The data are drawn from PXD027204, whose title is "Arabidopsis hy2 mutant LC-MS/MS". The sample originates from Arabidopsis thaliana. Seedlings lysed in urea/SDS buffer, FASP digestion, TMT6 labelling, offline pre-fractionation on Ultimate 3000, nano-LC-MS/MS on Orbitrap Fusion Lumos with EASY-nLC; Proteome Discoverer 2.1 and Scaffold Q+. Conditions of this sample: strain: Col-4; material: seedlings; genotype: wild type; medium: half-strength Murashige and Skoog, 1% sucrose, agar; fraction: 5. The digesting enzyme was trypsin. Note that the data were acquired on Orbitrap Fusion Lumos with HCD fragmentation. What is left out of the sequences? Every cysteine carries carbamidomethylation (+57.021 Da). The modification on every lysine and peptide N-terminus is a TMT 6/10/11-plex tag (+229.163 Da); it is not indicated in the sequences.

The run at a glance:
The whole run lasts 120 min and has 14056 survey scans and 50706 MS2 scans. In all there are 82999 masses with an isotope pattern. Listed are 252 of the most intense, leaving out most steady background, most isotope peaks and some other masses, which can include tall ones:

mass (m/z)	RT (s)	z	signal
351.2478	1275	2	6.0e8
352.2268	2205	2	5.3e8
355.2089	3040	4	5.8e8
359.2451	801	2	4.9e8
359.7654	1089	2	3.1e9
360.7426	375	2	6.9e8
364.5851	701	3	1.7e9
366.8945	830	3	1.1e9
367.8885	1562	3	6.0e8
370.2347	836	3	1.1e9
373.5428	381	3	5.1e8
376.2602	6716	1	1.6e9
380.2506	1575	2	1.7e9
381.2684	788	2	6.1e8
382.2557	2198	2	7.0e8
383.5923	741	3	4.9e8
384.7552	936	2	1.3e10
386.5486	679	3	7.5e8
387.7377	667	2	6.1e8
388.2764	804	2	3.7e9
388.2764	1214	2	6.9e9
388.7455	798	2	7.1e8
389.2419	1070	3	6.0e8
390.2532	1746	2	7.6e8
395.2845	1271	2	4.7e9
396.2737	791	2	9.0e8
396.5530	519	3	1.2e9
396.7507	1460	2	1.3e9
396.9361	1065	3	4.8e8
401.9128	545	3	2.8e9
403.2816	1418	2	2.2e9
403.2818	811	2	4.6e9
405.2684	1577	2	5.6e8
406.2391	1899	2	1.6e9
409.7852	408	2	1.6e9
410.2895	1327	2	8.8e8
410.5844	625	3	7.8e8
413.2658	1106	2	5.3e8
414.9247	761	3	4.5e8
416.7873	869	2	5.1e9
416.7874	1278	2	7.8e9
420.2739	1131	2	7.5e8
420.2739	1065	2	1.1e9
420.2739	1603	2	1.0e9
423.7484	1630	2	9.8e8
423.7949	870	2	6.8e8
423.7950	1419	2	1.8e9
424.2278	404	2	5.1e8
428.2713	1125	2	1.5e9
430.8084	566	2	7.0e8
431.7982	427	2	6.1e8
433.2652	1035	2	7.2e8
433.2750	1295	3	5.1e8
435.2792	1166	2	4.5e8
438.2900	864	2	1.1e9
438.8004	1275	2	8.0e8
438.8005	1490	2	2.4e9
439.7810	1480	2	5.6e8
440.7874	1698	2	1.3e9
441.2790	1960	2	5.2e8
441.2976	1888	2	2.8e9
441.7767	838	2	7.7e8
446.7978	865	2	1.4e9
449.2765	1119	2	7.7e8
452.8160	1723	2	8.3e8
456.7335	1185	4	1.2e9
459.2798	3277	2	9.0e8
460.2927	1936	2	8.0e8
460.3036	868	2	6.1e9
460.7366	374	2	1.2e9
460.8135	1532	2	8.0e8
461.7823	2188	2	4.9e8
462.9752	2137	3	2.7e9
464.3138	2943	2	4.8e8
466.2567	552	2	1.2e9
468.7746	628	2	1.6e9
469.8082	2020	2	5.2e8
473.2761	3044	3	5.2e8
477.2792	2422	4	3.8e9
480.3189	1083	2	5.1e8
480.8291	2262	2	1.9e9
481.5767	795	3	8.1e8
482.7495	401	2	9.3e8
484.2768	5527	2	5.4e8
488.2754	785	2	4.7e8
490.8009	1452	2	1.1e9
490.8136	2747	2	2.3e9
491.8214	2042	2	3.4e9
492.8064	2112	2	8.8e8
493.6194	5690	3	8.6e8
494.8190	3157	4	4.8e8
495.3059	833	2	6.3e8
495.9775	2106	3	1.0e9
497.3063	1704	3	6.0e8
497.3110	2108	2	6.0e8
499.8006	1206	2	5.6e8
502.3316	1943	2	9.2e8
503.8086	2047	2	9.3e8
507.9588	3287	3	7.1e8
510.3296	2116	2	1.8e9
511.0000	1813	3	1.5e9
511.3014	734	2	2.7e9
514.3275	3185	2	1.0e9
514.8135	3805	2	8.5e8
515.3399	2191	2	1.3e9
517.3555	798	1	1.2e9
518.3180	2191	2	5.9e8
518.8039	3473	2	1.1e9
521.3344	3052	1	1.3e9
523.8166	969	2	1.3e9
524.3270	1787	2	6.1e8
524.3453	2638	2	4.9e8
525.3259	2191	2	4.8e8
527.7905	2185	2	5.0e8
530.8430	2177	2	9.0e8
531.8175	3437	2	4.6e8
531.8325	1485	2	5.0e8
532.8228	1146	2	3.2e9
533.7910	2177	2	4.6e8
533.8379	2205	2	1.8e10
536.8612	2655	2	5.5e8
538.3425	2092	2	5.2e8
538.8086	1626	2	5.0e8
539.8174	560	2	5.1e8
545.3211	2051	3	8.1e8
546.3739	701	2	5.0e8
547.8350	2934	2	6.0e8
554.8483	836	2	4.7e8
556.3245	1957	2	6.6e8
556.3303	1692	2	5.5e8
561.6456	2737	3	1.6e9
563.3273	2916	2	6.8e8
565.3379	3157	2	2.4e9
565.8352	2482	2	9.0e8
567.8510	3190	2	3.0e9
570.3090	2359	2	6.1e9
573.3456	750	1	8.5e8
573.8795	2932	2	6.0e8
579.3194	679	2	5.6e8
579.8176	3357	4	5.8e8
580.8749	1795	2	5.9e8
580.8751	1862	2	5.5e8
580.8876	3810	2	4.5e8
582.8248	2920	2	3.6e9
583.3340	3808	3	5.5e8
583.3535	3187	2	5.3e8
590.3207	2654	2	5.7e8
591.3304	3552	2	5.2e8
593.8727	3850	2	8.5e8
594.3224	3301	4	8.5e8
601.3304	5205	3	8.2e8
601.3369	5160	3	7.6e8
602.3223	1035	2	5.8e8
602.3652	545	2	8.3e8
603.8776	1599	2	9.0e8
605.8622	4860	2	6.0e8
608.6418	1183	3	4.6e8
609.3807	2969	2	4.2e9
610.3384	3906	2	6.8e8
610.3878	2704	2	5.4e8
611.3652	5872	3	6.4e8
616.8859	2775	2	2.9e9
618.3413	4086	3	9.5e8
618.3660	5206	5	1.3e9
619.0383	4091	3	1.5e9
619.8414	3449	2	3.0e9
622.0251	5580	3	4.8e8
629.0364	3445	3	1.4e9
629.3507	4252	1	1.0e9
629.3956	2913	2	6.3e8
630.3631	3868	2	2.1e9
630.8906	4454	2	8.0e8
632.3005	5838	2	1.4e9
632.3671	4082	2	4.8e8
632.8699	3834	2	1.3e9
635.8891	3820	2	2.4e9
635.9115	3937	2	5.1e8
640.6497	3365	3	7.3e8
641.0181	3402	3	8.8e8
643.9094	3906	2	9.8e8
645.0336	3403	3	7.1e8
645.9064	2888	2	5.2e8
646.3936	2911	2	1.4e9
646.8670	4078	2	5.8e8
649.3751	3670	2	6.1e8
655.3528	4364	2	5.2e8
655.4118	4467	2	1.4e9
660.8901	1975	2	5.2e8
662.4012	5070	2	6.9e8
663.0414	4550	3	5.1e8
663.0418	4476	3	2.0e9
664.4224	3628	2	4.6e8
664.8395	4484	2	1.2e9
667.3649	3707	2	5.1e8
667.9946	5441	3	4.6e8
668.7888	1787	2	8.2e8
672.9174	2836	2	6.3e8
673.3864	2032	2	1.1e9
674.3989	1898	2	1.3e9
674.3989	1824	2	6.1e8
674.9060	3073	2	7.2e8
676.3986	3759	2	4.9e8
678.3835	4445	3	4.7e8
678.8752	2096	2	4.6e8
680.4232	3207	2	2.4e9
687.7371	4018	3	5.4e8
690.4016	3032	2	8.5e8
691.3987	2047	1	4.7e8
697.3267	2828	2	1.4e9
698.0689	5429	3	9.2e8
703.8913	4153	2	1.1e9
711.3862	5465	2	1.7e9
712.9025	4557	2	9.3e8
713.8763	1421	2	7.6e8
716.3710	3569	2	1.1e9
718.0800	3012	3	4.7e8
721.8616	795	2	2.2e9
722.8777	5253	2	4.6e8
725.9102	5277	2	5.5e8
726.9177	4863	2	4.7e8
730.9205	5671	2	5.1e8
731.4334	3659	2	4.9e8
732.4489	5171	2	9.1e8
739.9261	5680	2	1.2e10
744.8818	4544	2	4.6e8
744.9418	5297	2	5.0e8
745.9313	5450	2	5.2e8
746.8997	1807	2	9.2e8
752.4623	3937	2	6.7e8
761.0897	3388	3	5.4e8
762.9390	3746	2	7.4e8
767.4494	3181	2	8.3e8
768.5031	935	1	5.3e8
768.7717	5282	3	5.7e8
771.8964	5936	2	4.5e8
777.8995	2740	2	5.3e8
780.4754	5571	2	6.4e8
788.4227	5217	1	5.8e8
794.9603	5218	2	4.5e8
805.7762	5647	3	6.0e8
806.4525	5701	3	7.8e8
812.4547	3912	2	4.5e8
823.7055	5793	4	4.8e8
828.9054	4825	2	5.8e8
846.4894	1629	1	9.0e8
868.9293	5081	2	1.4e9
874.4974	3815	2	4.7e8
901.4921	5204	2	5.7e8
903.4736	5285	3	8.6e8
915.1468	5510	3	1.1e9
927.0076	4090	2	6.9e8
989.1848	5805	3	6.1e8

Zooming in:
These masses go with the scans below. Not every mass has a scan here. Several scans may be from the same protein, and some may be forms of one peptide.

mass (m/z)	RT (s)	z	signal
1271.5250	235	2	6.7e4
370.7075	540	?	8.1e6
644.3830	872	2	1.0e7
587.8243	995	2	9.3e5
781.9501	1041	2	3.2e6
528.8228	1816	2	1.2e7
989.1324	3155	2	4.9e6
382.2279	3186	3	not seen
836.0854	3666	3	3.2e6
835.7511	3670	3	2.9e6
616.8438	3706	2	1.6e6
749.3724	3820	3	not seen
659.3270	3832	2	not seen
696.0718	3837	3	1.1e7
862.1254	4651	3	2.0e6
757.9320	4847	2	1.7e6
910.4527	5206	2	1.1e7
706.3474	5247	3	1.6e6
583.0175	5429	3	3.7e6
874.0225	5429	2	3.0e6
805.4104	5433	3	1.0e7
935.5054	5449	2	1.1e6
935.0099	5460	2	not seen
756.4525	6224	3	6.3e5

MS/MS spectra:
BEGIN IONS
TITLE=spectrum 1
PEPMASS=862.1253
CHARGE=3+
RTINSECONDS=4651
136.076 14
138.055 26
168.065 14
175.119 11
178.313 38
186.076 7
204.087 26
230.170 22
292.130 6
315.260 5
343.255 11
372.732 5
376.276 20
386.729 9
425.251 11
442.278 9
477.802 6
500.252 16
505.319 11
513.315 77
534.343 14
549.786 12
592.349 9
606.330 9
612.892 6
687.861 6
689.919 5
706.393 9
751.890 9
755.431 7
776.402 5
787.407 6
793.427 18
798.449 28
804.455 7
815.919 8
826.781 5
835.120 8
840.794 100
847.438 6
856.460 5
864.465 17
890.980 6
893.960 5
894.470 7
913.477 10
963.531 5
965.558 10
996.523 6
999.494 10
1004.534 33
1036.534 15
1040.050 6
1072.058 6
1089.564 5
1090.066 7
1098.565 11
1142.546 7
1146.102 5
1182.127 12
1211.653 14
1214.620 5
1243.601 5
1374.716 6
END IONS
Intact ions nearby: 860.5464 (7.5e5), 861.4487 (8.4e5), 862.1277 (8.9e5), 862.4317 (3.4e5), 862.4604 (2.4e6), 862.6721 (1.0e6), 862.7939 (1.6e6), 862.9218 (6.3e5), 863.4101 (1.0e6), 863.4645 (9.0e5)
Hits:
- ISGERPIIM[+15.9949]VTNDDGIDAPGLR - 90%
Source protein: At4g14930 (DL3505W, Q8LAM2)
Fragment annotation:
| m/z | ion |
|---|---|
| 840.794 | precursor-CH4SO(3+) |
| 513.315 | y5 |
| 798.449 | y8 |
| 230.170 | cleaved tag |
| 1036.534 | b17(2+) |
| 425.251 | y4-NH3 |
| 175.119 | y1 |
| 343.255 | b1 |
| 913.477 | y9 |
| 965.558 | b7-NH3 |
| 386.729 | b5(2+) |
| 442.278 | y4 |
| 894.470 | b14(2+) isotope |
| 1142.546 | y11 |
| 755.431 | b5-NH3 |
| 1072.058 | b18(2+) |
| 1243.601 | y12 |
| 315.260 | a1 |
| 893.960 | b14(2+) |

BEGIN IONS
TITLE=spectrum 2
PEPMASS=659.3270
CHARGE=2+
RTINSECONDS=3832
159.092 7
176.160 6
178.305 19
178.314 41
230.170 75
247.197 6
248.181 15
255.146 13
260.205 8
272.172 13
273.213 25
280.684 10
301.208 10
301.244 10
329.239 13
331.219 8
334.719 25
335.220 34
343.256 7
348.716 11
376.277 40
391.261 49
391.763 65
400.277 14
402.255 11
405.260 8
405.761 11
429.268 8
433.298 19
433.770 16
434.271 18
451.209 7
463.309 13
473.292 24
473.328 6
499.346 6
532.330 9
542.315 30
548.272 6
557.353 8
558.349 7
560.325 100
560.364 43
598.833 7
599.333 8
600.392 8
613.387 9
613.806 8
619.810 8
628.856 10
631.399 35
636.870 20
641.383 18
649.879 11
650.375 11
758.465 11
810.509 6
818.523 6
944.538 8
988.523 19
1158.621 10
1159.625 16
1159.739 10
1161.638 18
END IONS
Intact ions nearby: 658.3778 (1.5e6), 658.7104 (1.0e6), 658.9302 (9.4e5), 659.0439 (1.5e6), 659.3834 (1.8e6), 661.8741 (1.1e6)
Hits: unknown

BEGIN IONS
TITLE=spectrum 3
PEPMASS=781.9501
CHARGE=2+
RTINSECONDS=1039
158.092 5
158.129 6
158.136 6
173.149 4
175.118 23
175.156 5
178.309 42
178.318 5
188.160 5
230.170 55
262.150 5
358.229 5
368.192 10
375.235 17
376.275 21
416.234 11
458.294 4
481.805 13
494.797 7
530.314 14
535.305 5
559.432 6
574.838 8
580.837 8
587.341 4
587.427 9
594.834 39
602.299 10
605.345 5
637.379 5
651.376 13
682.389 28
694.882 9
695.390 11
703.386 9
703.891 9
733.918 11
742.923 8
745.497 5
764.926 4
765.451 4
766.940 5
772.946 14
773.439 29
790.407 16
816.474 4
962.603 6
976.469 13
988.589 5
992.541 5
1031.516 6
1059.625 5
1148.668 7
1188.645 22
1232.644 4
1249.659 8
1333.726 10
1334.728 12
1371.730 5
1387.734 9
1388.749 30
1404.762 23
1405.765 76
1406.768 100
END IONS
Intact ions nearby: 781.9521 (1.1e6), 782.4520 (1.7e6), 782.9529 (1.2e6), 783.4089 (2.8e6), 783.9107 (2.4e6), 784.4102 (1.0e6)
Hits:
- KGESQAEISR - 99%
Source protein: Probable 2-carboxy-D-arabinitol-1-phosphatase (At5g22620, Q9FNJ9)
Fragment annotation:
| m/z | ion |
|---|---|
| 230.170 | cleaved tag |
| 594.834 | b7(2+) |
| 773.439 | precursor-NH3(2+) |
| 175.118 | y1 |
| 375.235 | y3 |
| 790.407 | y7 |
| 772.946 | precursor-H2O(2+) |
| 530.314 | b6(2+) |
| 651.376 | b8(2+) |
| 976.469 | y9 |
| 587.427 | b1 |
| 494.797 | b5(2+) |
| 559.432 | a1 |
| 1059.625 | b6 |
| 262.150 | y2 |
| 158.092 | y1-NH3 |
| 988.589 | b5 |
| 745.497 | a3 |
Further peaks fit a co-eluting peptide: ADADKNDK (2+), giving y1 376.275, b2 416.234, b4 602.299, y3 605.345, y4 962.603, y6 1148.668

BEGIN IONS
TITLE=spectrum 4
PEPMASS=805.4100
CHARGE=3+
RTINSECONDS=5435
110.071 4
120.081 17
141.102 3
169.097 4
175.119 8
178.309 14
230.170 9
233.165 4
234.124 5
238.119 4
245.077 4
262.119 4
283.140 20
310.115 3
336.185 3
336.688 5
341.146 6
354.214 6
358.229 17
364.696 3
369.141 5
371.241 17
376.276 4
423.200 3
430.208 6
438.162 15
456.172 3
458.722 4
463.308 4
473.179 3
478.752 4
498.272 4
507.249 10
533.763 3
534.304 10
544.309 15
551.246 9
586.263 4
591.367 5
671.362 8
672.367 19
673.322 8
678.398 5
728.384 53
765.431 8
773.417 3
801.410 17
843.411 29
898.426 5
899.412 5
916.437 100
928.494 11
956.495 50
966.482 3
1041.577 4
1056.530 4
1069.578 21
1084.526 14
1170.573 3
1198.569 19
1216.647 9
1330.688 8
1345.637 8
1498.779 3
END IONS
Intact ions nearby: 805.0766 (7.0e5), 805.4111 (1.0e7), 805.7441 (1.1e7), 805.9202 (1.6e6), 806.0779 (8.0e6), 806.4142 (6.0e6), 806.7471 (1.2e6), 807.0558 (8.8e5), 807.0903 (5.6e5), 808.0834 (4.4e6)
Hits:
- QWQEDPANFIIDGHYPVR - 99%
Source protein: Probable 2-carboxy-D-arabinitol-1-phosphatase (At5g22620, Q9FNJ9)
Fragment annotation:
| m/z | ion |
|---|---|
| 916.437 | b5 |
| 728.384 | y6 |
| 956.495 | y8 |
| 843.411 | y7 |
| 1069.578 | y9 |
| 283.140 | int(PAN) |
| 672.367 | b3 |
| 1198.569 | b8 |
| 371.241 | y3 |
| 358.229 | b1 |
| 120.081 | Imm-F |
| 801.410 | b4 |
| 544.309 | b2 |
| 1084.526 | b7 |
| 534.304 | y4 |
| 230.170 | cleaved tag |
| 1216.647 | y10 |
| 175.119 | y1 |
| 1330.688 | y11 |
| 1345.637 | b9 |
| 671.362 | y5 |
| 430.208 | int(PANF) |
| 354.214 | y3-NH3 |
| 234.124 | int(NF-CO) |
| 899.412 | b5-NH3 |
| 898.426 | b5-H2O |
| 110.071 | Imm-H |
| 169.097 | int(PA) |
| 1056.530 | a7 |
| 478.752 | y8(2+) |
| 245.077 | int(ED) |
| 262.119 | int(NF) |
| 364.696 | y6(2+) |
| 310.115 | int(DGH) |
| 336.185 | y5(2+) |
| 1498.779 | y13 |
| 1170.573 | a8 |
| 141.102 | int(PA-CO) |
| 473.179 | int(DGHY) |
| 773.417 | a4 |
| 423.200 | int(IDGH) |

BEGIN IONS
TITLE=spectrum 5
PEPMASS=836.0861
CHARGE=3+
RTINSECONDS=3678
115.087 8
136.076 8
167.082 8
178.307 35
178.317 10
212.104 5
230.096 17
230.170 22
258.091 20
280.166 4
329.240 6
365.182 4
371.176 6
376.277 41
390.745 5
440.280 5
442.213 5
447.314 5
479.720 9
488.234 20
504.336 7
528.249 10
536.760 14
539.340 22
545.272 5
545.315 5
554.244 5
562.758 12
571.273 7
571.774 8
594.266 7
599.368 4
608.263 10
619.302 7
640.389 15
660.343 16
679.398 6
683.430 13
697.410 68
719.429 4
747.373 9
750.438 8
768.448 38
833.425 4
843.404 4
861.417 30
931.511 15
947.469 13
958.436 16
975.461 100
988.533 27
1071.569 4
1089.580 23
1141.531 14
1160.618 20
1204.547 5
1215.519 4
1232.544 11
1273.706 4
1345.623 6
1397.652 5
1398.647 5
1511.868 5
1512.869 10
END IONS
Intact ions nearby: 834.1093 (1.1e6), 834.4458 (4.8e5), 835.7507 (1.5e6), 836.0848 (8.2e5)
Hits:
- VSEDSNNPCIATGYAGTYK picked at isotope +1 - 99%
Source protein: Apyrase 1 (APY1, Q9SQG2)
Fragment annotation:
| m/z | ion |
|---|---|
| 975.461 | b7 |
| 697.410 | y4 |
| 376.277 | y1 |
| 768.448 | y5 |
| 861.417 | b6 |
| 988.533 | y7 |
| 1089.580 | y8 |
| 230.170 | cleaved tag |
| 539.340 | y2 |
| 258.091 | int(PC) |
| 1160.618 | y9 |
| 230.096 | int(PC-CO) |
| 660.343 | b4 |
| 958.436 | b7-NH3 |
| 931.511 | y6 |
| 640.389 | y3 |
| 947.469 | a7 |
| 1232.544 | b9 |
| 747.373 | b5 |
| 136.076 | Imm-Y |
| 750.438 | y5-H2O |
| 329.240 | b1 |
| 1345.623 | b10 |
| 371.176 | int(PCI) |
| 679.398 | y4-H2O |
| 442.213 | int(PCIA) |
| 212.104 | int(NP) |
| 1204.547 | a9 |
| 1398.647 | b11-H2O |
| 545.315 | b3 |
| 1215.519 | b9-NH3 |
| 833.425 | a6 |
| 1273.706 | y10 |
| 1071.569 | y8-H2O |
| 843.404 | b6-H2O |

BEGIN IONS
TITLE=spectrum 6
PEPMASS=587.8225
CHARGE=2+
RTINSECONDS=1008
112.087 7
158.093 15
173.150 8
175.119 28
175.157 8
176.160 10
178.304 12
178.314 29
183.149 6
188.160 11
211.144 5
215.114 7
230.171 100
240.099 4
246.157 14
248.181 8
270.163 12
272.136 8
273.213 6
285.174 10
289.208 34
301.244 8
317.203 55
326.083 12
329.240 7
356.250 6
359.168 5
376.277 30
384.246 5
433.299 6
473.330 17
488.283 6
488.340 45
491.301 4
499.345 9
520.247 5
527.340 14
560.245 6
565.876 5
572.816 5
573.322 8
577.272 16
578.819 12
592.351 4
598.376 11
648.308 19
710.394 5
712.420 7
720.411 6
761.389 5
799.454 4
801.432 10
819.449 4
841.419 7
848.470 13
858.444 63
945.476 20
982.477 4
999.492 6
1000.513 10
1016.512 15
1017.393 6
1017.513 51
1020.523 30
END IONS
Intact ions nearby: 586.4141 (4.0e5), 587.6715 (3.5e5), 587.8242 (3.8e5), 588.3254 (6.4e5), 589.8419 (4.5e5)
Hits:
- SPLAGGSSGGR - 99%
Source protein: Probable 2-carboxy-D-arabinitol-1-phosphatase (At5g22620, Q9FNJ9)
Fragment annotation:
| m/z | ion |
|---|---|
| 230.171 | cleaved tag |
| 858.444 | y10 |
| 317.203 | b1 |
| 289.208 | a1 |
| 175.119 | y1 |
| 648.308 | y8 |
| 577.272 | y7 |
| 158.093 | y1-NH3 |
| 527.340 | b3 |
| 578.819 | precursor-H2O(2+) |
| 598.376 | b4 |
| 499.345 | a3 |
| 272.136 | y3-NH3 |
| 215.114 | y2-NH3 |
| 841.419 | y10-NH3 |
| 112.087 | Imm-R-NH3 |
| 712.420 | b6 |
| 560.245 | y7-NH3 |
| 761.389 | y9 |
| 359.168 | y4-NH3 |
| 520.247 | y6 |
| 799.454 | b7 |

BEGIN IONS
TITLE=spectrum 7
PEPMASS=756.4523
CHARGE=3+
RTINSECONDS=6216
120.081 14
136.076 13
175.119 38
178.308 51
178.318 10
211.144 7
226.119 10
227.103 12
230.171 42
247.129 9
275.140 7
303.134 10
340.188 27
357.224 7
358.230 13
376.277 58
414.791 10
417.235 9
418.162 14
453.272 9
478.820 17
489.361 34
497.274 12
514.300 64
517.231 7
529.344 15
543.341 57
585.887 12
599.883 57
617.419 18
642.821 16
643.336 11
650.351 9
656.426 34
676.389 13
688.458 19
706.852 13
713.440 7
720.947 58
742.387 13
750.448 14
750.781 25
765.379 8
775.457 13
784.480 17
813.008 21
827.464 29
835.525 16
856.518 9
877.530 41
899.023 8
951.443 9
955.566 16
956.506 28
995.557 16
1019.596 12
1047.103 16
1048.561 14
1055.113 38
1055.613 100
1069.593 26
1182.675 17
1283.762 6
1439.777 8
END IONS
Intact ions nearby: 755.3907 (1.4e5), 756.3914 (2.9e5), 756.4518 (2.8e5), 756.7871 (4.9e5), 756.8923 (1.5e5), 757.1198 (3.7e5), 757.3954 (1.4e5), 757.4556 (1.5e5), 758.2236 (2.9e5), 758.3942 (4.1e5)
Hits:
- QLKQELLEAIEPLER - 99%
Source protein: Probable plastid-lipid-associated protein 4, chloroplastic (PAP4, Q9LU85)
Fragment annotation:
| m/z | ion |
|---|---|
| 514.300 | y4 |
| 720.947 | b8(2+) |
| 543.341 | b5(2+) |
| 599.883 | b6(2+) |
| 230.171 | cleaved tag |
| 877.530 | b11(2+) |
| 175.119 | y1 |
| 656.426 | b7(2+) |
| 827.464 | y7 |
| 956.506 | y8 |
| 340.188 | int(IEP) |
| 1069.593 | y9 |
| 750.781 | precursor-NH3(3+) |
| 813.008 | b10(2+) |
| 478.820 | b4(2+) |
| 1182.675 | y10 |
| 955.566 | y14(2+) |
| 750.448 | precursor-H2O(3+) |
| 358.230 | b1 |
| 227.103 | int(EP) |
| 497.274 | y4-NH3 |
| 414.791 | b3(2+) |
| 453.272 | int(IEPL) |
| 899.023 | y13(2+) |
| 1439.777 | y12 |
| 211.144 | int(PL) |

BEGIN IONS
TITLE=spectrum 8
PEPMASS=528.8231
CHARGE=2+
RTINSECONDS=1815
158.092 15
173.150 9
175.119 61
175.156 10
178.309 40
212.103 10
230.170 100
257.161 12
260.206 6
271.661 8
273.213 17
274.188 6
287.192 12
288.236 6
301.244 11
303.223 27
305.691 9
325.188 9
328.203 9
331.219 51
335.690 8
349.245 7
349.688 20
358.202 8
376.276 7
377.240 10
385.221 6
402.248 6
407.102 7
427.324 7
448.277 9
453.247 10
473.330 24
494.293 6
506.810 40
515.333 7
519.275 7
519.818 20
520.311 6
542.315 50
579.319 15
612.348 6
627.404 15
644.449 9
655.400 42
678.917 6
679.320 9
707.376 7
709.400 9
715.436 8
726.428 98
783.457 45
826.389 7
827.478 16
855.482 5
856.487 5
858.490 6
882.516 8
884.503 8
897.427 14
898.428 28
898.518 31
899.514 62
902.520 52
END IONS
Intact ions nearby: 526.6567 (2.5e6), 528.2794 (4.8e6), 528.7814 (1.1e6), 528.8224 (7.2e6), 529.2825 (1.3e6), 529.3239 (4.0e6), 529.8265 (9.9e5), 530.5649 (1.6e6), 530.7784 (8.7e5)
Hits:
- TPNIQVR - 99%
Source protein: Protein HEAT STRESS TOLERANT DWD 1 (HTD1, Q9ZUN8)
Fragment annotation:
| m/z | ion |
|---|---|
| 230.170 | cleaved tag |
| 726.428 | y6 |
| 175.119 | y1 |
| 331.219 | b1 |
| 542.315 | b3 |
| 783.457 | b5 |
| 655.400 | b4 |
| 303.223 | a1 |
| 519.818 | precursor-H2O(2+) |
| 158.092 | y1-NH3 |
| 627.404 | a4 |
| 257.161 | y2-NH3 |
| 453.247 | int(PNIQ) |
| 709.400 | y6-NH3 |
| 325.188 | int(PNI) |
| 515.333 | y4 |
| 520.311 | precursor-NH3(2+) |
| 612.348 | y5-NH3 |
| 274.188 | y2 |
| 402.248 | y3 |
| 385.221 | y3-NH3 |

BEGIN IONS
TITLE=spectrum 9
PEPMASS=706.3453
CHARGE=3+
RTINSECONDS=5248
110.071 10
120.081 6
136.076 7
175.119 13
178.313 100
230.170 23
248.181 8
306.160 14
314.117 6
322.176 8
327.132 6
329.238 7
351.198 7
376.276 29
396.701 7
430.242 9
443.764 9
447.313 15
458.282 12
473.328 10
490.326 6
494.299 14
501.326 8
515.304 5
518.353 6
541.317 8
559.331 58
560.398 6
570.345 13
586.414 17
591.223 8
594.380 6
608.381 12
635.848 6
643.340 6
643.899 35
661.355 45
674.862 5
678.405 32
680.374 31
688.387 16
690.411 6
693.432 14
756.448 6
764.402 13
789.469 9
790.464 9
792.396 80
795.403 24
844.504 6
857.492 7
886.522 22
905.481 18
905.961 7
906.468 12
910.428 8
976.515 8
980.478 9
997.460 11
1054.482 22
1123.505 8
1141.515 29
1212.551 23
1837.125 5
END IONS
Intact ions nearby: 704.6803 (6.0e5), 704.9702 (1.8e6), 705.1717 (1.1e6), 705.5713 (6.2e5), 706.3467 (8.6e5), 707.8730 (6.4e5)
Hits:
- LASCMLASGSDDGTFSIR - 99%
Source protein: Protein HEAT STRESS TOLERANT DWD 1 (HTD1, Q9ZUN8)
Fragment annotation:
| m/z | ion |
|---|---|
| 792.396 | b5 |
| 661.355 | b4 |
| 680.374 | y6 |
| 1141.515 | y11 |
| 795.403 | y7 |
| 1212.551 | y12 |
| 230.170 | cleaved tag |
| 1054.482 | y10 |
| 905.481 | b6 |
| 175.119 | y1 |
| 764.402 | a5 |
| 997.460 | y9 |
| 473.328 | a3 |
| 1123.505 | y11-H2O |
| 976.515 | b7 |
| 501.326 | b3 |
| 910.428 | y8 |
| 643.340 | b4-H2O |
| 120.081 | Imm-F |

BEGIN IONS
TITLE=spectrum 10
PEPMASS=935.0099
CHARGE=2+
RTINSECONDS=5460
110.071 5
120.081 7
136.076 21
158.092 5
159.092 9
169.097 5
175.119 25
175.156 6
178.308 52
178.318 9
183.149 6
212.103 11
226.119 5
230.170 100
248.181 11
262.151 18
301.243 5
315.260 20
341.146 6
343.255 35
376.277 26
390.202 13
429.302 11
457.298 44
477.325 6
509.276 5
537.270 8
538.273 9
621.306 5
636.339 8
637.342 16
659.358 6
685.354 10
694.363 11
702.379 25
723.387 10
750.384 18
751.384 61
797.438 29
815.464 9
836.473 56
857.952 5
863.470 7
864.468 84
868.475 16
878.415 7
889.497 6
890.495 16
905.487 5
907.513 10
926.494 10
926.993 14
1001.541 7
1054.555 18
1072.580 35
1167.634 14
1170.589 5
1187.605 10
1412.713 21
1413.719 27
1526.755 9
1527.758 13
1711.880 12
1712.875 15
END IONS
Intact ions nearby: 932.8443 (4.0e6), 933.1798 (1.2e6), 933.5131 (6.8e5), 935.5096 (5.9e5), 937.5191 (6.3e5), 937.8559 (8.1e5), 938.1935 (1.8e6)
Hits:
- LNPQDAWLPITESR - 99%
Source protein: Lysine histidine transporter-like 8 (AATL1, Q9SX98)
Fragment annotation:
| m/z | ion |
|---|---|
| 230.170 | cleaved tag |
| 457.298 | b2 |
| 343.255 | b1 |
| 1072.580 | y9 |
| 797.438 | b5 |
| 1413.719 | y12 isotope |
| 175.119 | y1 |
| 702.379 | y6 |
| 1412.713 | y12 |
| 315.260 | a1 |
| 262.151 | y2 |
| 1054.555 | b7 |
| 868.475 | b6 |
| 926.993 | precursor-NH3(2+) isotope |
| 1167.634 | b8 |
| 1527.758 | y13 isotope |
| 429.302 | a2 |
| 1187.605 | y10 |
| 926.494 | precursor-NH3(2+) |
| 685.354 | y6-NH3 |
| 1526.755 | y13 |
| 159.092 | Imm-W |
| 815.464 | y7 |
| 1001.541 | y8 |
| 341.146 | int(PQD) |
| 158.092 | y1-NH3 |
| 1170.589 | y10-NH3 |

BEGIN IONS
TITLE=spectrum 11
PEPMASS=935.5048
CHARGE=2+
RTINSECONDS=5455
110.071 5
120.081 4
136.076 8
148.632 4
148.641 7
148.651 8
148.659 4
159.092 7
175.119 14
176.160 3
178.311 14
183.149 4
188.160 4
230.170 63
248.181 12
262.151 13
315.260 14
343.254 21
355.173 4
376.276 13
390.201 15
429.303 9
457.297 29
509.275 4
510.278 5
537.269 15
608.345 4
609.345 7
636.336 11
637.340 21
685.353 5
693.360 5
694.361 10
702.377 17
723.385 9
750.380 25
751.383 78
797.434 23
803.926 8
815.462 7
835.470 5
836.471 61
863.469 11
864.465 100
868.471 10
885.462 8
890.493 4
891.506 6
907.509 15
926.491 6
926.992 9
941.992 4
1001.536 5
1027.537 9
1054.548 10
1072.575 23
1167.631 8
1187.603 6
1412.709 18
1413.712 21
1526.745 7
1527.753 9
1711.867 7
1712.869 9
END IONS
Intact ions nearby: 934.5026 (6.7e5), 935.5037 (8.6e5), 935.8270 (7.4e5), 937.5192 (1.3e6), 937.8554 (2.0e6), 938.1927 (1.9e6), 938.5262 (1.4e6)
Hits:
- LNPQDAWLPITESR picked at isotope +1 - 90%
Source protein: Lysine histidine transporter-like 8 (AATL1, Q9SX98)
Fragment annotation:
| m/z | ion |
|---|---|
| 230.170 | cleaved tag |
| 457.297 | b2 |
| 1072.575 | y9 |
| 797.434 | b5 |
| 343.254 | b1 |
| 1413.712 | y12 isotope |
| 1412.709 | y12 |
| 702.377 | y6 |
| 175.119 | y1 |
| 315.260 | a1 |
| 262.151 | y2 |
| 868.471 | b6 |
| 1054.548 | b7 |
| 926.992 | precursor-NH3(2+) isotope |
| 1527.753 | y13 isotope |
| 429.303 | a2 |
| 1167.631 | b8 |
| 815.462 | y7 |
| 159.092 | Imm-W |
| 1526.745 | y13 |
| 926.491 | precursor-NH3(2+) |
| 1187.603 | y10 |
| 685.353 | y6-NH3 |
| 1001.536 | y8 |

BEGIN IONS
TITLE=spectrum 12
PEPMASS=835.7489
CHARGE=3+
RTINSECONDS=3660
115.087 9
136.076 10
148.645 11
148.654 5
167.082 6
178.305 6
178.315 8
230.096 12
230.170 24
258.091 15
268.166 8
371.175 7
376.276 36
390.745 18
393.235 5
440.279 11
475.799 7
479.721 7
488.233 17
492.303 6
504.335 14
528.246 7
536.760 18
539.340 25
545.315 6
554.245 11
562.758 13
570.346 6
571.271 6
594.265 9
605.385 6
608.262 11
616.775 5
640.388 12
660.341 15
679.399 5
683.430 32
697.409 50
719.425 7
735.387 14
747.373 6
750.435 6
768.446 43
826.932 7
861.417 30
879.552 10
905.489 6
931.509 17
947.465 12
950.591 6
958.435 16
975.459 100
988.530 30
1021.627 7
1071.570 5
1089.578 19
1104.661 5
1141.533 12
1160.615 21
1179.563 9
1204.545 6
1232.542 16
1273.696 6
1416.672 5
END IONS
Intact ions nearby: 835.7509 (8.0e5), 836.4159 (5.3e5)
Hits:
- VSEDSNNPCIATGYAGTYK - 99%
Source protein: Apyrase 1 (APY1, Q9SQG2)
Fragment annotation:
| m/z | ion |
|---|---|
| 975.459 | b7 |
| 697.409 | y4 |
| 768.446 | y5 |
| 376.276 | y1 |
| 988.530 | y7 |
| 861.417 | b6 |
| 539.340 | y2 |
| 230.170 | cleaved tag |
| 1160.615 | y9 |
| 1089.578 | y8 |
| 931.509 | y6 |
| 1232.542 | b9 |
| 958.435 | b7-NH3 |
| 258.091 | int(PC) |
| 660.341 | b4 |
| 230.096 | int(PC-CO) |
| 947.465 | a7 |
| 640.388 | y3 |
| 136.076 | Imm-Y |
| 371.175 | int(PCI) |
| 750.435 | y5-H2O |
| 747.373 | b5 |
| 545.315 | b3 |
| 1204.545 | a9 |
| 1273.696 | y10 |
| 1416.672 | b11 |
| 679.399 | y4-H2O |
| 1071.570 | y8-H2O |

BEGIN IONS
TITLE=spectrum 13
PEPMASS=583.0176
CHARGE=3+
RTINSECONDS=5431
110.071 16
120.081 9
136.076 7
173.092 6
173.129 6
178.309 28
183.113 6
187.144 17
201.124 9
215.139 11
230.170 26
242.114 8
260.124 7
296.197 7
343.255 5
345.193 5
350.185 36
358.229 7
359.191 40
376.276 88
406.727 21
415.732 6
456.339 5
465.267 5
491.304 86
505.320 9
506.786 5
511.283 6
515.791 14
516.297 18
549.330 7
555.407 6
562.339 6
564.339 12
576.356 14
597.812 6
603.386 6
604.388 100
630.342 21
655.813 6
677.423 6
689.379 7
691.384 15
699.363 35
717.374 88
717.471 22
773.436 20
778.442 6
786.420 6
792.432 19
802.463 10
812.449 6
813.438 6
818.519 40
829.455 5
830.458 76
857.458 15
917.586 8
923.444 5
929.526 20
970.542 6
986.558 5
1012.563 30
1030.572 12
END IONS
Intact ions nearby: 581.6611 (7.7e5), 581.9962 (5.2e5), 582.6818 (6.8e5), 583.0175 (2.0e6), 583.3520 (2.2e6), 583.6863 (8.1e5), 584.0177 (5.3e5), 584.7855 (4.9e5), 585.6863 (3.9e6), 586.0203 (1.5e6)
Hits:
- QSANSLVTLLDK - 99%
Source protein: Apyrase 1 (APY1, Q9SQG2)
Fragment annotation:
| m/z | ion |
|---|---|
| 604.388 | y3 |
| 717.374 | b5 |
| 376.276 | y1 |
| 491.304 | y2 |
| 830.458 | b6 |
| 818.519 | y5 |
| 699.363 | b5-H2O |
| 1012.563 | b8-H2O |
| 230.170 | cleaved tag |
| 717.471 | y4 |
| 630.342 | b4 |
| 929.526 | b7 |
| 516.297 | b3 |
| 187.144 | int(TL-CO) |
| 1030.572 | b8 |
| 215.139 | int(TL) |
| 802.463 | a6 |
| 201.124 | int(SL) |
| 917.586 | y6 |
| 689.379 | a5 |
| 358.229 | b1 |
| 813.438 | b6-NH3 |
| 173.129 | int(SL-CO) |
| 183.113 | int(SL-H2O) |
| 812.449 | b6-H2O |

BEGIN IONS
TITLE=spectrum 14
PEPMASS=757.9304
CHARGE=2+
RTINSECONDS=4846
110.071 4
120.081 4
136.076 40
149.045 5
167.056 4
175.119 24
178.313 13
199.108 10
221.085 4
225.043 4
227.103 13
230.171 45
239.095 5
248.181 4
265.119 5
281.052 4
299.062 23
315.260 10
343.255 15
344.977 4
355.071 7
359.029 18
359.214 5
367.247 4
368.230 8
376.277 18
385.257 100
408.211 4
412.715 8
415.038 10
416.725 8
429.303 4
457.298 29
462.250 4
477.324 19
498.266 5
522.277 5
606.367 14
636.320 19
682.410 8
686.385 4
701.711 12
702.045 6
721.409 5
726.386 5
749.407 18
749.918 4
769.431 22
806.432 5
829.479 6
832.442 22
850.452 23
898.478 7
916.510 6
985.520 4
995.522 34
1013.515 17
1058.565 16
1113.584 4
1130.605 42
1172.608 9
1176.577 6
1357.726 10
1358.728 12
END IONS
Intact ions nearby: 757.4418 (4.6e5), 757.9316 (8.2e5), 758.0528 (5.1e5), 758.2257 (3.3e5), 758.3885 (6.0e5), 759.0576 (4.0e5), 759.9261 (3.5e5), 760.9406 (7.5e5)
Hits:
- LNPQFSVDPLR - 99%
Source protein: Probable LRR receptor-like serine/threonine-protein kinase At2g16250 (At2g16250, C0LGK4)
Fragment annotation:
| m/z | ion |
|---|---|
| 385.257 | y3 |
| 230.171 | cleaved tag |
| 1130.605 | b8 |
| 457.298 | b2 |
| 175.119 | y1 |
| 1058.565 | y9 |
| 343.255 | b1 |
| 315.260 | a1 |
| 1172.608 | y10 |
| 682.410 | b4 |
| 368.230 | y3-NH3 |
| 916.510 | b6 |
| 829.479 | b5 |
| 120.081 | Imm-F |
| 1113.584 | b8-NH3 |
| 429.303 | a2 |
| 686.385 | y6 |
| 367.247 | y3-H2O |

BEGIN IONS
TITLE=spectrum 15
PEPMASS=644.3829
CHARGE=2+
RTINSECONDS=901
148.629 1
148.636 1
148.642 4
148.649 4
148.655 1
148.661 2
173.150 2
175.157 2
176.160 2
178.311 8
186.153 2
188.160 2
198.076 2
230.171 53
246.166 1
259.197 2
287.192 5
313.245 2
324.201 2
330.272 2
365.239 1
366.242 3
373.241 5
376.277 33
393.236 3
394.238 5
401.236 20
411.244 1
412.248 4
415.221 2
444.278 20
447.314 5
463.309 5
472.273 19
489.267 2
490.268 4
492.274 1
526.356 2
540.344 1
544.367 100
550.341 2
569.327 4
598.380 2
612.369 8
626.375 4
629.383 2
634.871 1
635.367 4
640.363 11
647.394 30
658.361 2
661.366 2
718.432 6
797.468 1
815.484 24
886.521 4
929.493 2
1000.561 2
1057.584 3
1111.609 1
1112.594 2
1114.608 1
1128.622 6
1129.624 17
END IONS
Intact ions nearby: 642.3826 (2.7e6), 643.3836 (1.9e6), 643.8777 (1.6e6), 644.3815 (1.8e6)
Hits: not identified
Seems to contain ions of: GNAPAPSSK (2+), giving y1 376.277, b2 401.236, y2 463.309, b3 472.273, y3 550.341, b4 569.327, b5 640.363, y4 647.394, y5 718.432, y6 815.484, y7 886.521, y8 1000.561

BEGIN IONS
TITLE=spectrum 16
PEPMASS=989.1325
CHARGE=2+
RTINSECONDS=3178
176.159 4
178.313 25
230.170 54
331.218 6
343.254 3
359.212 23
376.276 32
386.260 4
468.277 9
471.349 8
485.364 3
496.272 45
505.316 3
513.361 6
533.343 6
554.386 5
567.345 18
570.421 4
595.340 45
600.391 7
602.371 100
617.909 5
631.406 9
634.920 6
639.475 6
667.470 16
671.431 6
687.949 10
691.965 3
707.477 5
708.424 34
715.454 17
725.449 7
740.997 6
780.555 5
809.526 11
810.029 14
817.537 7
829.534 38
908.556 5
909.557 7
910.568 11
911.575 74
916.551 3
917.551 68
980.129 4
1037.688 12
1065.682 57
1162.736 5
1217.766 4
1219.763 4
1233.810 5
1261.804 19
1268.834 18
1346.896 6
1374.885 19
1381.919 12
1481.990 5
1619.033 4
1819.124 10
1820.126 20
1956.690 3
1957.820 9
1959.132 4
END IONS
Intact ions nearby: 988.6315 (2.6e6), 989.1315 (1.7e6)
Hits: unidentified
Seems to contain ions of: EHVIKPVIPEK (2+), giving y1 376.276, b2 496.272, y2 505.316, b3 595.340, y3 602.371, b4 708.424, y4 715.454, y6 911.575, b5 1065.682, b6 1162.736, b7 1261.804, y7 1268.834, b8 1374.885, y8 1381.919

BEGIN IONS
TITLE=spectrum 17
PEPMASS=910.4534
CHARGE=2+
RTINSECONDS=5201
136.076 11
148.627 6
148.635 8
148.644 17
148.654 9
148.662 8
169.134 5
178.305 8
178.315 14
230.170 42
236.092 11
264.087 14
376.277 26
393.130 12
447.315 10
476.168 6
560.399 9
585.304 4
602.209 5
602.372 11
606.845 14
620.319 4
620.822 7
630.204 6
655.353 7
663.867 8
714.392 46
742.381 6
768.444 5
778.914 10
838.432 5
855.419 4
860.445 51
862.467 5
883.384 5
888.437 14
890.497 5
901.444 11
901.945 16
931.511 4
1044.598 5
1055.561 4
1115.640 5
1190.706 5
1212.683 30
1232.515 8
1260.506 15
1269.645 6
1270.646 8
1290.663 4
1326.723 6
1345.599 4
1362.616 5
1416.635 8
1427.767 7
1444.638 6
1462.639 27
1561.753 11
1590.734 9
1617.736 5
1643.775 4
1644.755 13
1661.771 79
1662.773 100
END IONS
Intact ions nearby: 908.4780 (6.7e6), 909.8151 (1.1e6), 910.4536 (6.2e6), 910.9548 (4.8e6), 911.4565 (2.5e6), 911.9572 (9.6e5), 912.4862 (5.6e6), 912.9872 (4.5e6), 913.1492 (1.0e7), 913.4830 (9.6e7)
Hits: no reliable match

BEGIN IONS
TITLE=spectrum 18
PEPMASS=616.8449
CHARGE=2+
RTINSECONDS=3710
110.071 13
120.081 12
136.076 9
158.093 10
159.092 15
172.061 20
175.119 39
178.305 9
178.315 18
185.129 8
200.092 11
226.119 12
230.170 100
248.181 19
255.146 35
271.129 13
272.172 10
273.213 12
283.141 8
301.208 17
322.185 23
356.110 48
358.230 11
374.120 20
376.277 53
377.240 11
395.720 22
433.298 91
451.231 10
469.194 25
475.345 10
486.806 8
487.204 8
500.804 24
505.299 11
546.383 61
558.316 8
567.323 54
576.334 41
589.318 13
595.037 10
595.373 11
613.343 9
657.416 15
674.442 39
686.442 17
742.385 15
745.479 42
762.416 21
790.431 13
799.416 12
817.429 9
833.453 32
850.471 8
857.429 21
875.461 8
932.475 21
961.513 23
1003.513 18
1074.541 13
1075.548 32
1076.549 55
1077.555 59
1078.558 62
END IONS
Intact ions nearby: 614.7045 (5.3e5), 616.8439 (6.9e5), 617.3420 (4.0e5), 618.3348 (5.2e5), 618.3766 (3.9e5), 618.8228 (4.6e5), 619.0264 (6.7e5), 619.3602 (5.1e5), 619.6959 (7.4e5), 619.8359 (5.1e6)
Hits:
- AGFAWAQPR - 90%
Source protein: Probable pectinesterase/pectinesterase inhibitor 7 (PME7, Q9SRX4)
Fragment annotation:
| m/z | ion |
|---|---|
| 230.170 | cleaved tag |
| 576.334 | b4 |
| 175.119 | y1 |
| 255.146 | y2-NH3 |
| 833.453 | b6 |
| 961.513 | b7 |
| 762.416 | b5 |
| 932.475 | y8 |
| 301.208 | b1 |
| 159.092 | Imm-W |
| 273.213 | a1 |
| 120.081 | Imm-F |
| 358.230 | b2 |
| 505.299 | b3 |
| 272.172 | y2 |
| 158.093 | y1-NH3 |
| 875.461 | y7 |

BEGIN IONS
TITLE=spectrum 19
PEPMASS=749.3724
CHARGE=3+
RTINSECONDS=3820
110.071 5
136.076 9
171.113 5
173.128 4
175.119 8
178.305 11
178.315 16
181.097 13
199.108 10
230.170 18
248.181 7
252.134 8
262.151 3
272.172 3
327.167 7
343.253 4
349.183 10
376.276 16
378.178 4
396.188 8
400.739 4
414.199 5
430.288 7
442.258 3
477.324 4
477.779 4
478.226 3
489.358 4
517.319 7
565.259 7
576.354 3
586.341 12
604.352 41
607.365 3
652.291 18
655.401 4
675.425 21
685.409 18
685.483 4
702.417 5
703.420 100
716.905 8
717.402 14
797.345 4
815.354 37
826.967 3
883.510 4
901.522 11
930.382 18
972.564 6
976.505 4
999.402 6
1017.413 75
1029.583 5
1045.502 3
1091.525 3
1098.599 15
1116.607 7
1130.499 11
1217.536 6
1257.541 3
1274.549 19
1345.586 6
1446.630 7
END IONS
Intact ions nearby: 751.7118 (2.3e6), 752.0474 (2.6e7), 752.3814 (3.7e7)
Hits:
- LSSSVPTAGSISDYSSESSR - 99%
Source protein: At3g53320 (GPT2, Q9LFI5)
Fragment annotation:
| m/z | ion |
|---|---|
| 703.420 | b5 |
| 1017.413 | y9 |
| 604.352 | b4 |
| 815.354 | y7 |
| 675.425 | a5 |
| 1274.549 | y12 |
| 652.291 | y6 |
| 930.382 | y8 |
| 685.409 | b5-H2O |
| 230.170 | cleaved tag |
| 1098.599 | b10-H2O |
| 181.097 | int(PT-H2O) |
| 586.341 | b4-H2O |
| 1130.499 | y10 |
| 901.522 | b7 |
| 349.183 | y3 |
| 199.108 | int(PT) |
| 136.076 | Imm-Y |
| 175.119 | y1 |
| 1116.607 | b10 |
| 430.288 | b2 |
| 517.319 | b3 |
| 1446.630 | y14 |
| 565.259 | y5 |
| 327.167 | int(PTAG) |
| 999.402 | y9-H2O |
| 1217.536 | y11 |
| 972.564 | b8 |
| 1345.586 | y13 |
| 1029.583 | b9 |
| 171.113 | int(PT-CO) |
| 414.199 | int(PTAGS) |
| 883.510 | b7-H2O |
| 343.253 | b1 |
| 797.345 | y7-H2O |
| 576.354 | a4 |
| 478.226 | y4 |
| 262.151 | y2 |

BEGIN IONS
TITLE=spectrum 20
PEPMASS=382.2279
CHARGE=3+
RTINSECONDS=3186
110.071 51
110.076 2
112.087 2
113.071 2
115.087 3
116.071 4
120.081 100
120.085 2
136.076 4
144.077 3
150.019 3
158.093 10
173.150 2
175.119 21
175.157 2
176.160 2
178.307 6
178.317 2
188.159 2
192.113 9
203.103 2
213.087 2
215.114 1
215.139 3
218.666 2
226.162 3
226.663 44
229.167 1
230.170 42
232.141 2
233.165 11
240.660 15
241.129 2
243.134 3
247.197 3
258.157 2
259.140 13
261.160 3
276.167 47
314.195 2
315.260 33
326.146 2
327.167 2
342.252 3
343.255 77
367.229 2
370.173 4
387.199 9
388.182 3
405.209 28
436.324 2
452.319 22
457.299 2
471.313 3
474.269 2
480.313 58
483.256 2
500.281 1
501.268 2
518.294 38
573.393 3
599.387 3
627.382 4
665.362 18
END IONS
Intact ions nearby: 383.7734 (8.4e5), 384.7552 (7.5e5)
Hits:
- LHFLETR - 99%
Source protein: ERAD-associated E3 ubiquitin-protein ligase HRD1A (HRD1A, Q9LW77)
Fragment annotation:
| m/z | ion |
|---|---|
| 120.081 | Imm-F |
| 343.255 | b1 |
| 480.313 | b2 |
| 110.071 | Imm-H |
| 276.167 | y2 |
| 230.170 | cleaved tag |
| 518.294 | y4 |
| 315.260 | a1 |
| 405.209 | y3 |
| 452.319 | a2 |
| 175.119 | y1 |
| 665.362 | y5 |
| 240.660 | b2(2+) |
| 259.140 | y2-NH3 |
| 233.165 | int(FL-CO) |
| 158.093 | y1-NH3 |
| 387.199 | y3-H2O |
| 627.382 | b3 |
| 261.160 | int(FL) |
| 243.134 | int(LE) |
| 215.139 | int(LE-CO) |
| 388.182 | y3-NH3 |
| 599.387 | a3 |
| 112.087 | Imm-R-NH3 |
| 501.268 | y4-NH3 |
| 314.195 | b3(2+) |
| 258.157 | y2-H2O |
| 500.281 | y4-H2O |

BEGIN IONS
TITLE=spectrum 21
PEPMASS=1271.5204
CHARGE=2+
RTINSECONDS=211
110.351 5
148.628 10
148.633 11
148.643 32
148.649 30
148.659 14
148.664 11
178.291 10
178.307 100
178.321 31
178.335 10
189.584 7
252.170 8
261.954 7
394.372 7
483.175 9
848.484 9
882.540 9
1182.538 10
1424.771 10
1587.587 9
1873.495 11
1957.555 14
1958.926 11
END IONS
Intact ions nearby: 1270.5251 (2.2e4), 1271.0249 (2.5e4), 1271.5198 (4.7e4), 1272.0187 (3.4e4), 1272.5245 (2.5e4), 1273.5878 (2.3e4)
Hits: unassigned

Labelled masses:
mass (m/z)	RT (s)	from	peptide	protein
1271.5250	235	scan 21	not assigned	-
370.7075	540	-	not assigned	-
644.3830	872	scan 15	not assigned	-
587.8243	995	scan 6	SPLAGGSSGGR	At5g22620
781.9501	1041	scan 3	KGESQAEISR	At5g22620
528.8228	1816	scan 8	TPNIQVR	HTD1
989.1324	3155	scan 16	not assigned	-
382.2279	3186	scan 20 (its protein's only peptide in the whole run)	LHFLETR	HRD1A (rests on one peptide)
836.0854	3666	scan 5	VSEDSNNPCIATGYAGTYK picked at isotope +1	APY1
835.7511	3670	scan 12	VSEDSNNPCIATGYAGTYK	APY1
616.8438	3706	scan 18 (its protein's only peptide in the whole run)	AGFAWAQPR	PME7 (rests on one peptide)
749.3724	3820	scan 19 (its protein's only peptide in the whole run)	LSSSVPTAGSISDYSSESSR	GPT2 (rests on one peptide)
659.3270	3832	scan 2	not assigned	-
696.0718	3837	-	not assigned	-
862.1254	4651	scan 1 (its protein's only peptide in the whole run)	ISGERPIIM[+15.9949]VTNDDGIDAPGLR	At4g14930 (Q8LAM2) (rests on one peptide)
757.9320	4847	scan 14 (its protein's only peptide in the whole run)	LNPQFSVDPLR	At2g16250 (rests on one peptide)
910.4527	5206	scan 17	not assigned	-
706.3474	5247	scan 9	LASCMLASGSDDGTFSIR	HTD1
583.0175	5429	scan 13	QSANSLVTLLDK	APY1
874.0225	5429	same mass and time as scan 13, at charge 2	QSANSLVTLLDK	APY1
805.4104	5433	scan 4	QWQEDPANFIIDGHYPVR	At5g22620
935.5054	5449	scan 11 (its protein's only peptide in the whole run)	LNPQDAWLPITESR picked at isotope +1	AATL1 (rests on one peptide)
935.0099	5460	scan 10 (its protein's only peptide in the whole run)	LNPQDAWLPITESR	AATL1 (rests on one peptide)
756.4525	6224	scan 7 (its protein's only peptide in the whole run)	QLKQELLEAIEPLER	PAP4 (rests on one peptide)

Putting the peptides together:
- Scans 3, 4 and 6: 3 peptides of Probable 2-carboxy-D-arabinitol-1-phosphatase (At5g22620, Q9FNJ9). These scans cover residues 78-87, 153-170 and 252-262 of its 482 residues.
- Scans 5, 12 and 13: 2 peptides of Apyrase 1 (APY1, Q9SQG2). These scans cover residues 120-131 and 284-302 of its 471 residues.
- Scans 8 and 9: 2 peptides of Protein HEAT STRESS TOLERANT DWD 1 (HTD1, Q9ZUN8). These scans cover residues 148-154 and 324-341 of its 469 residues.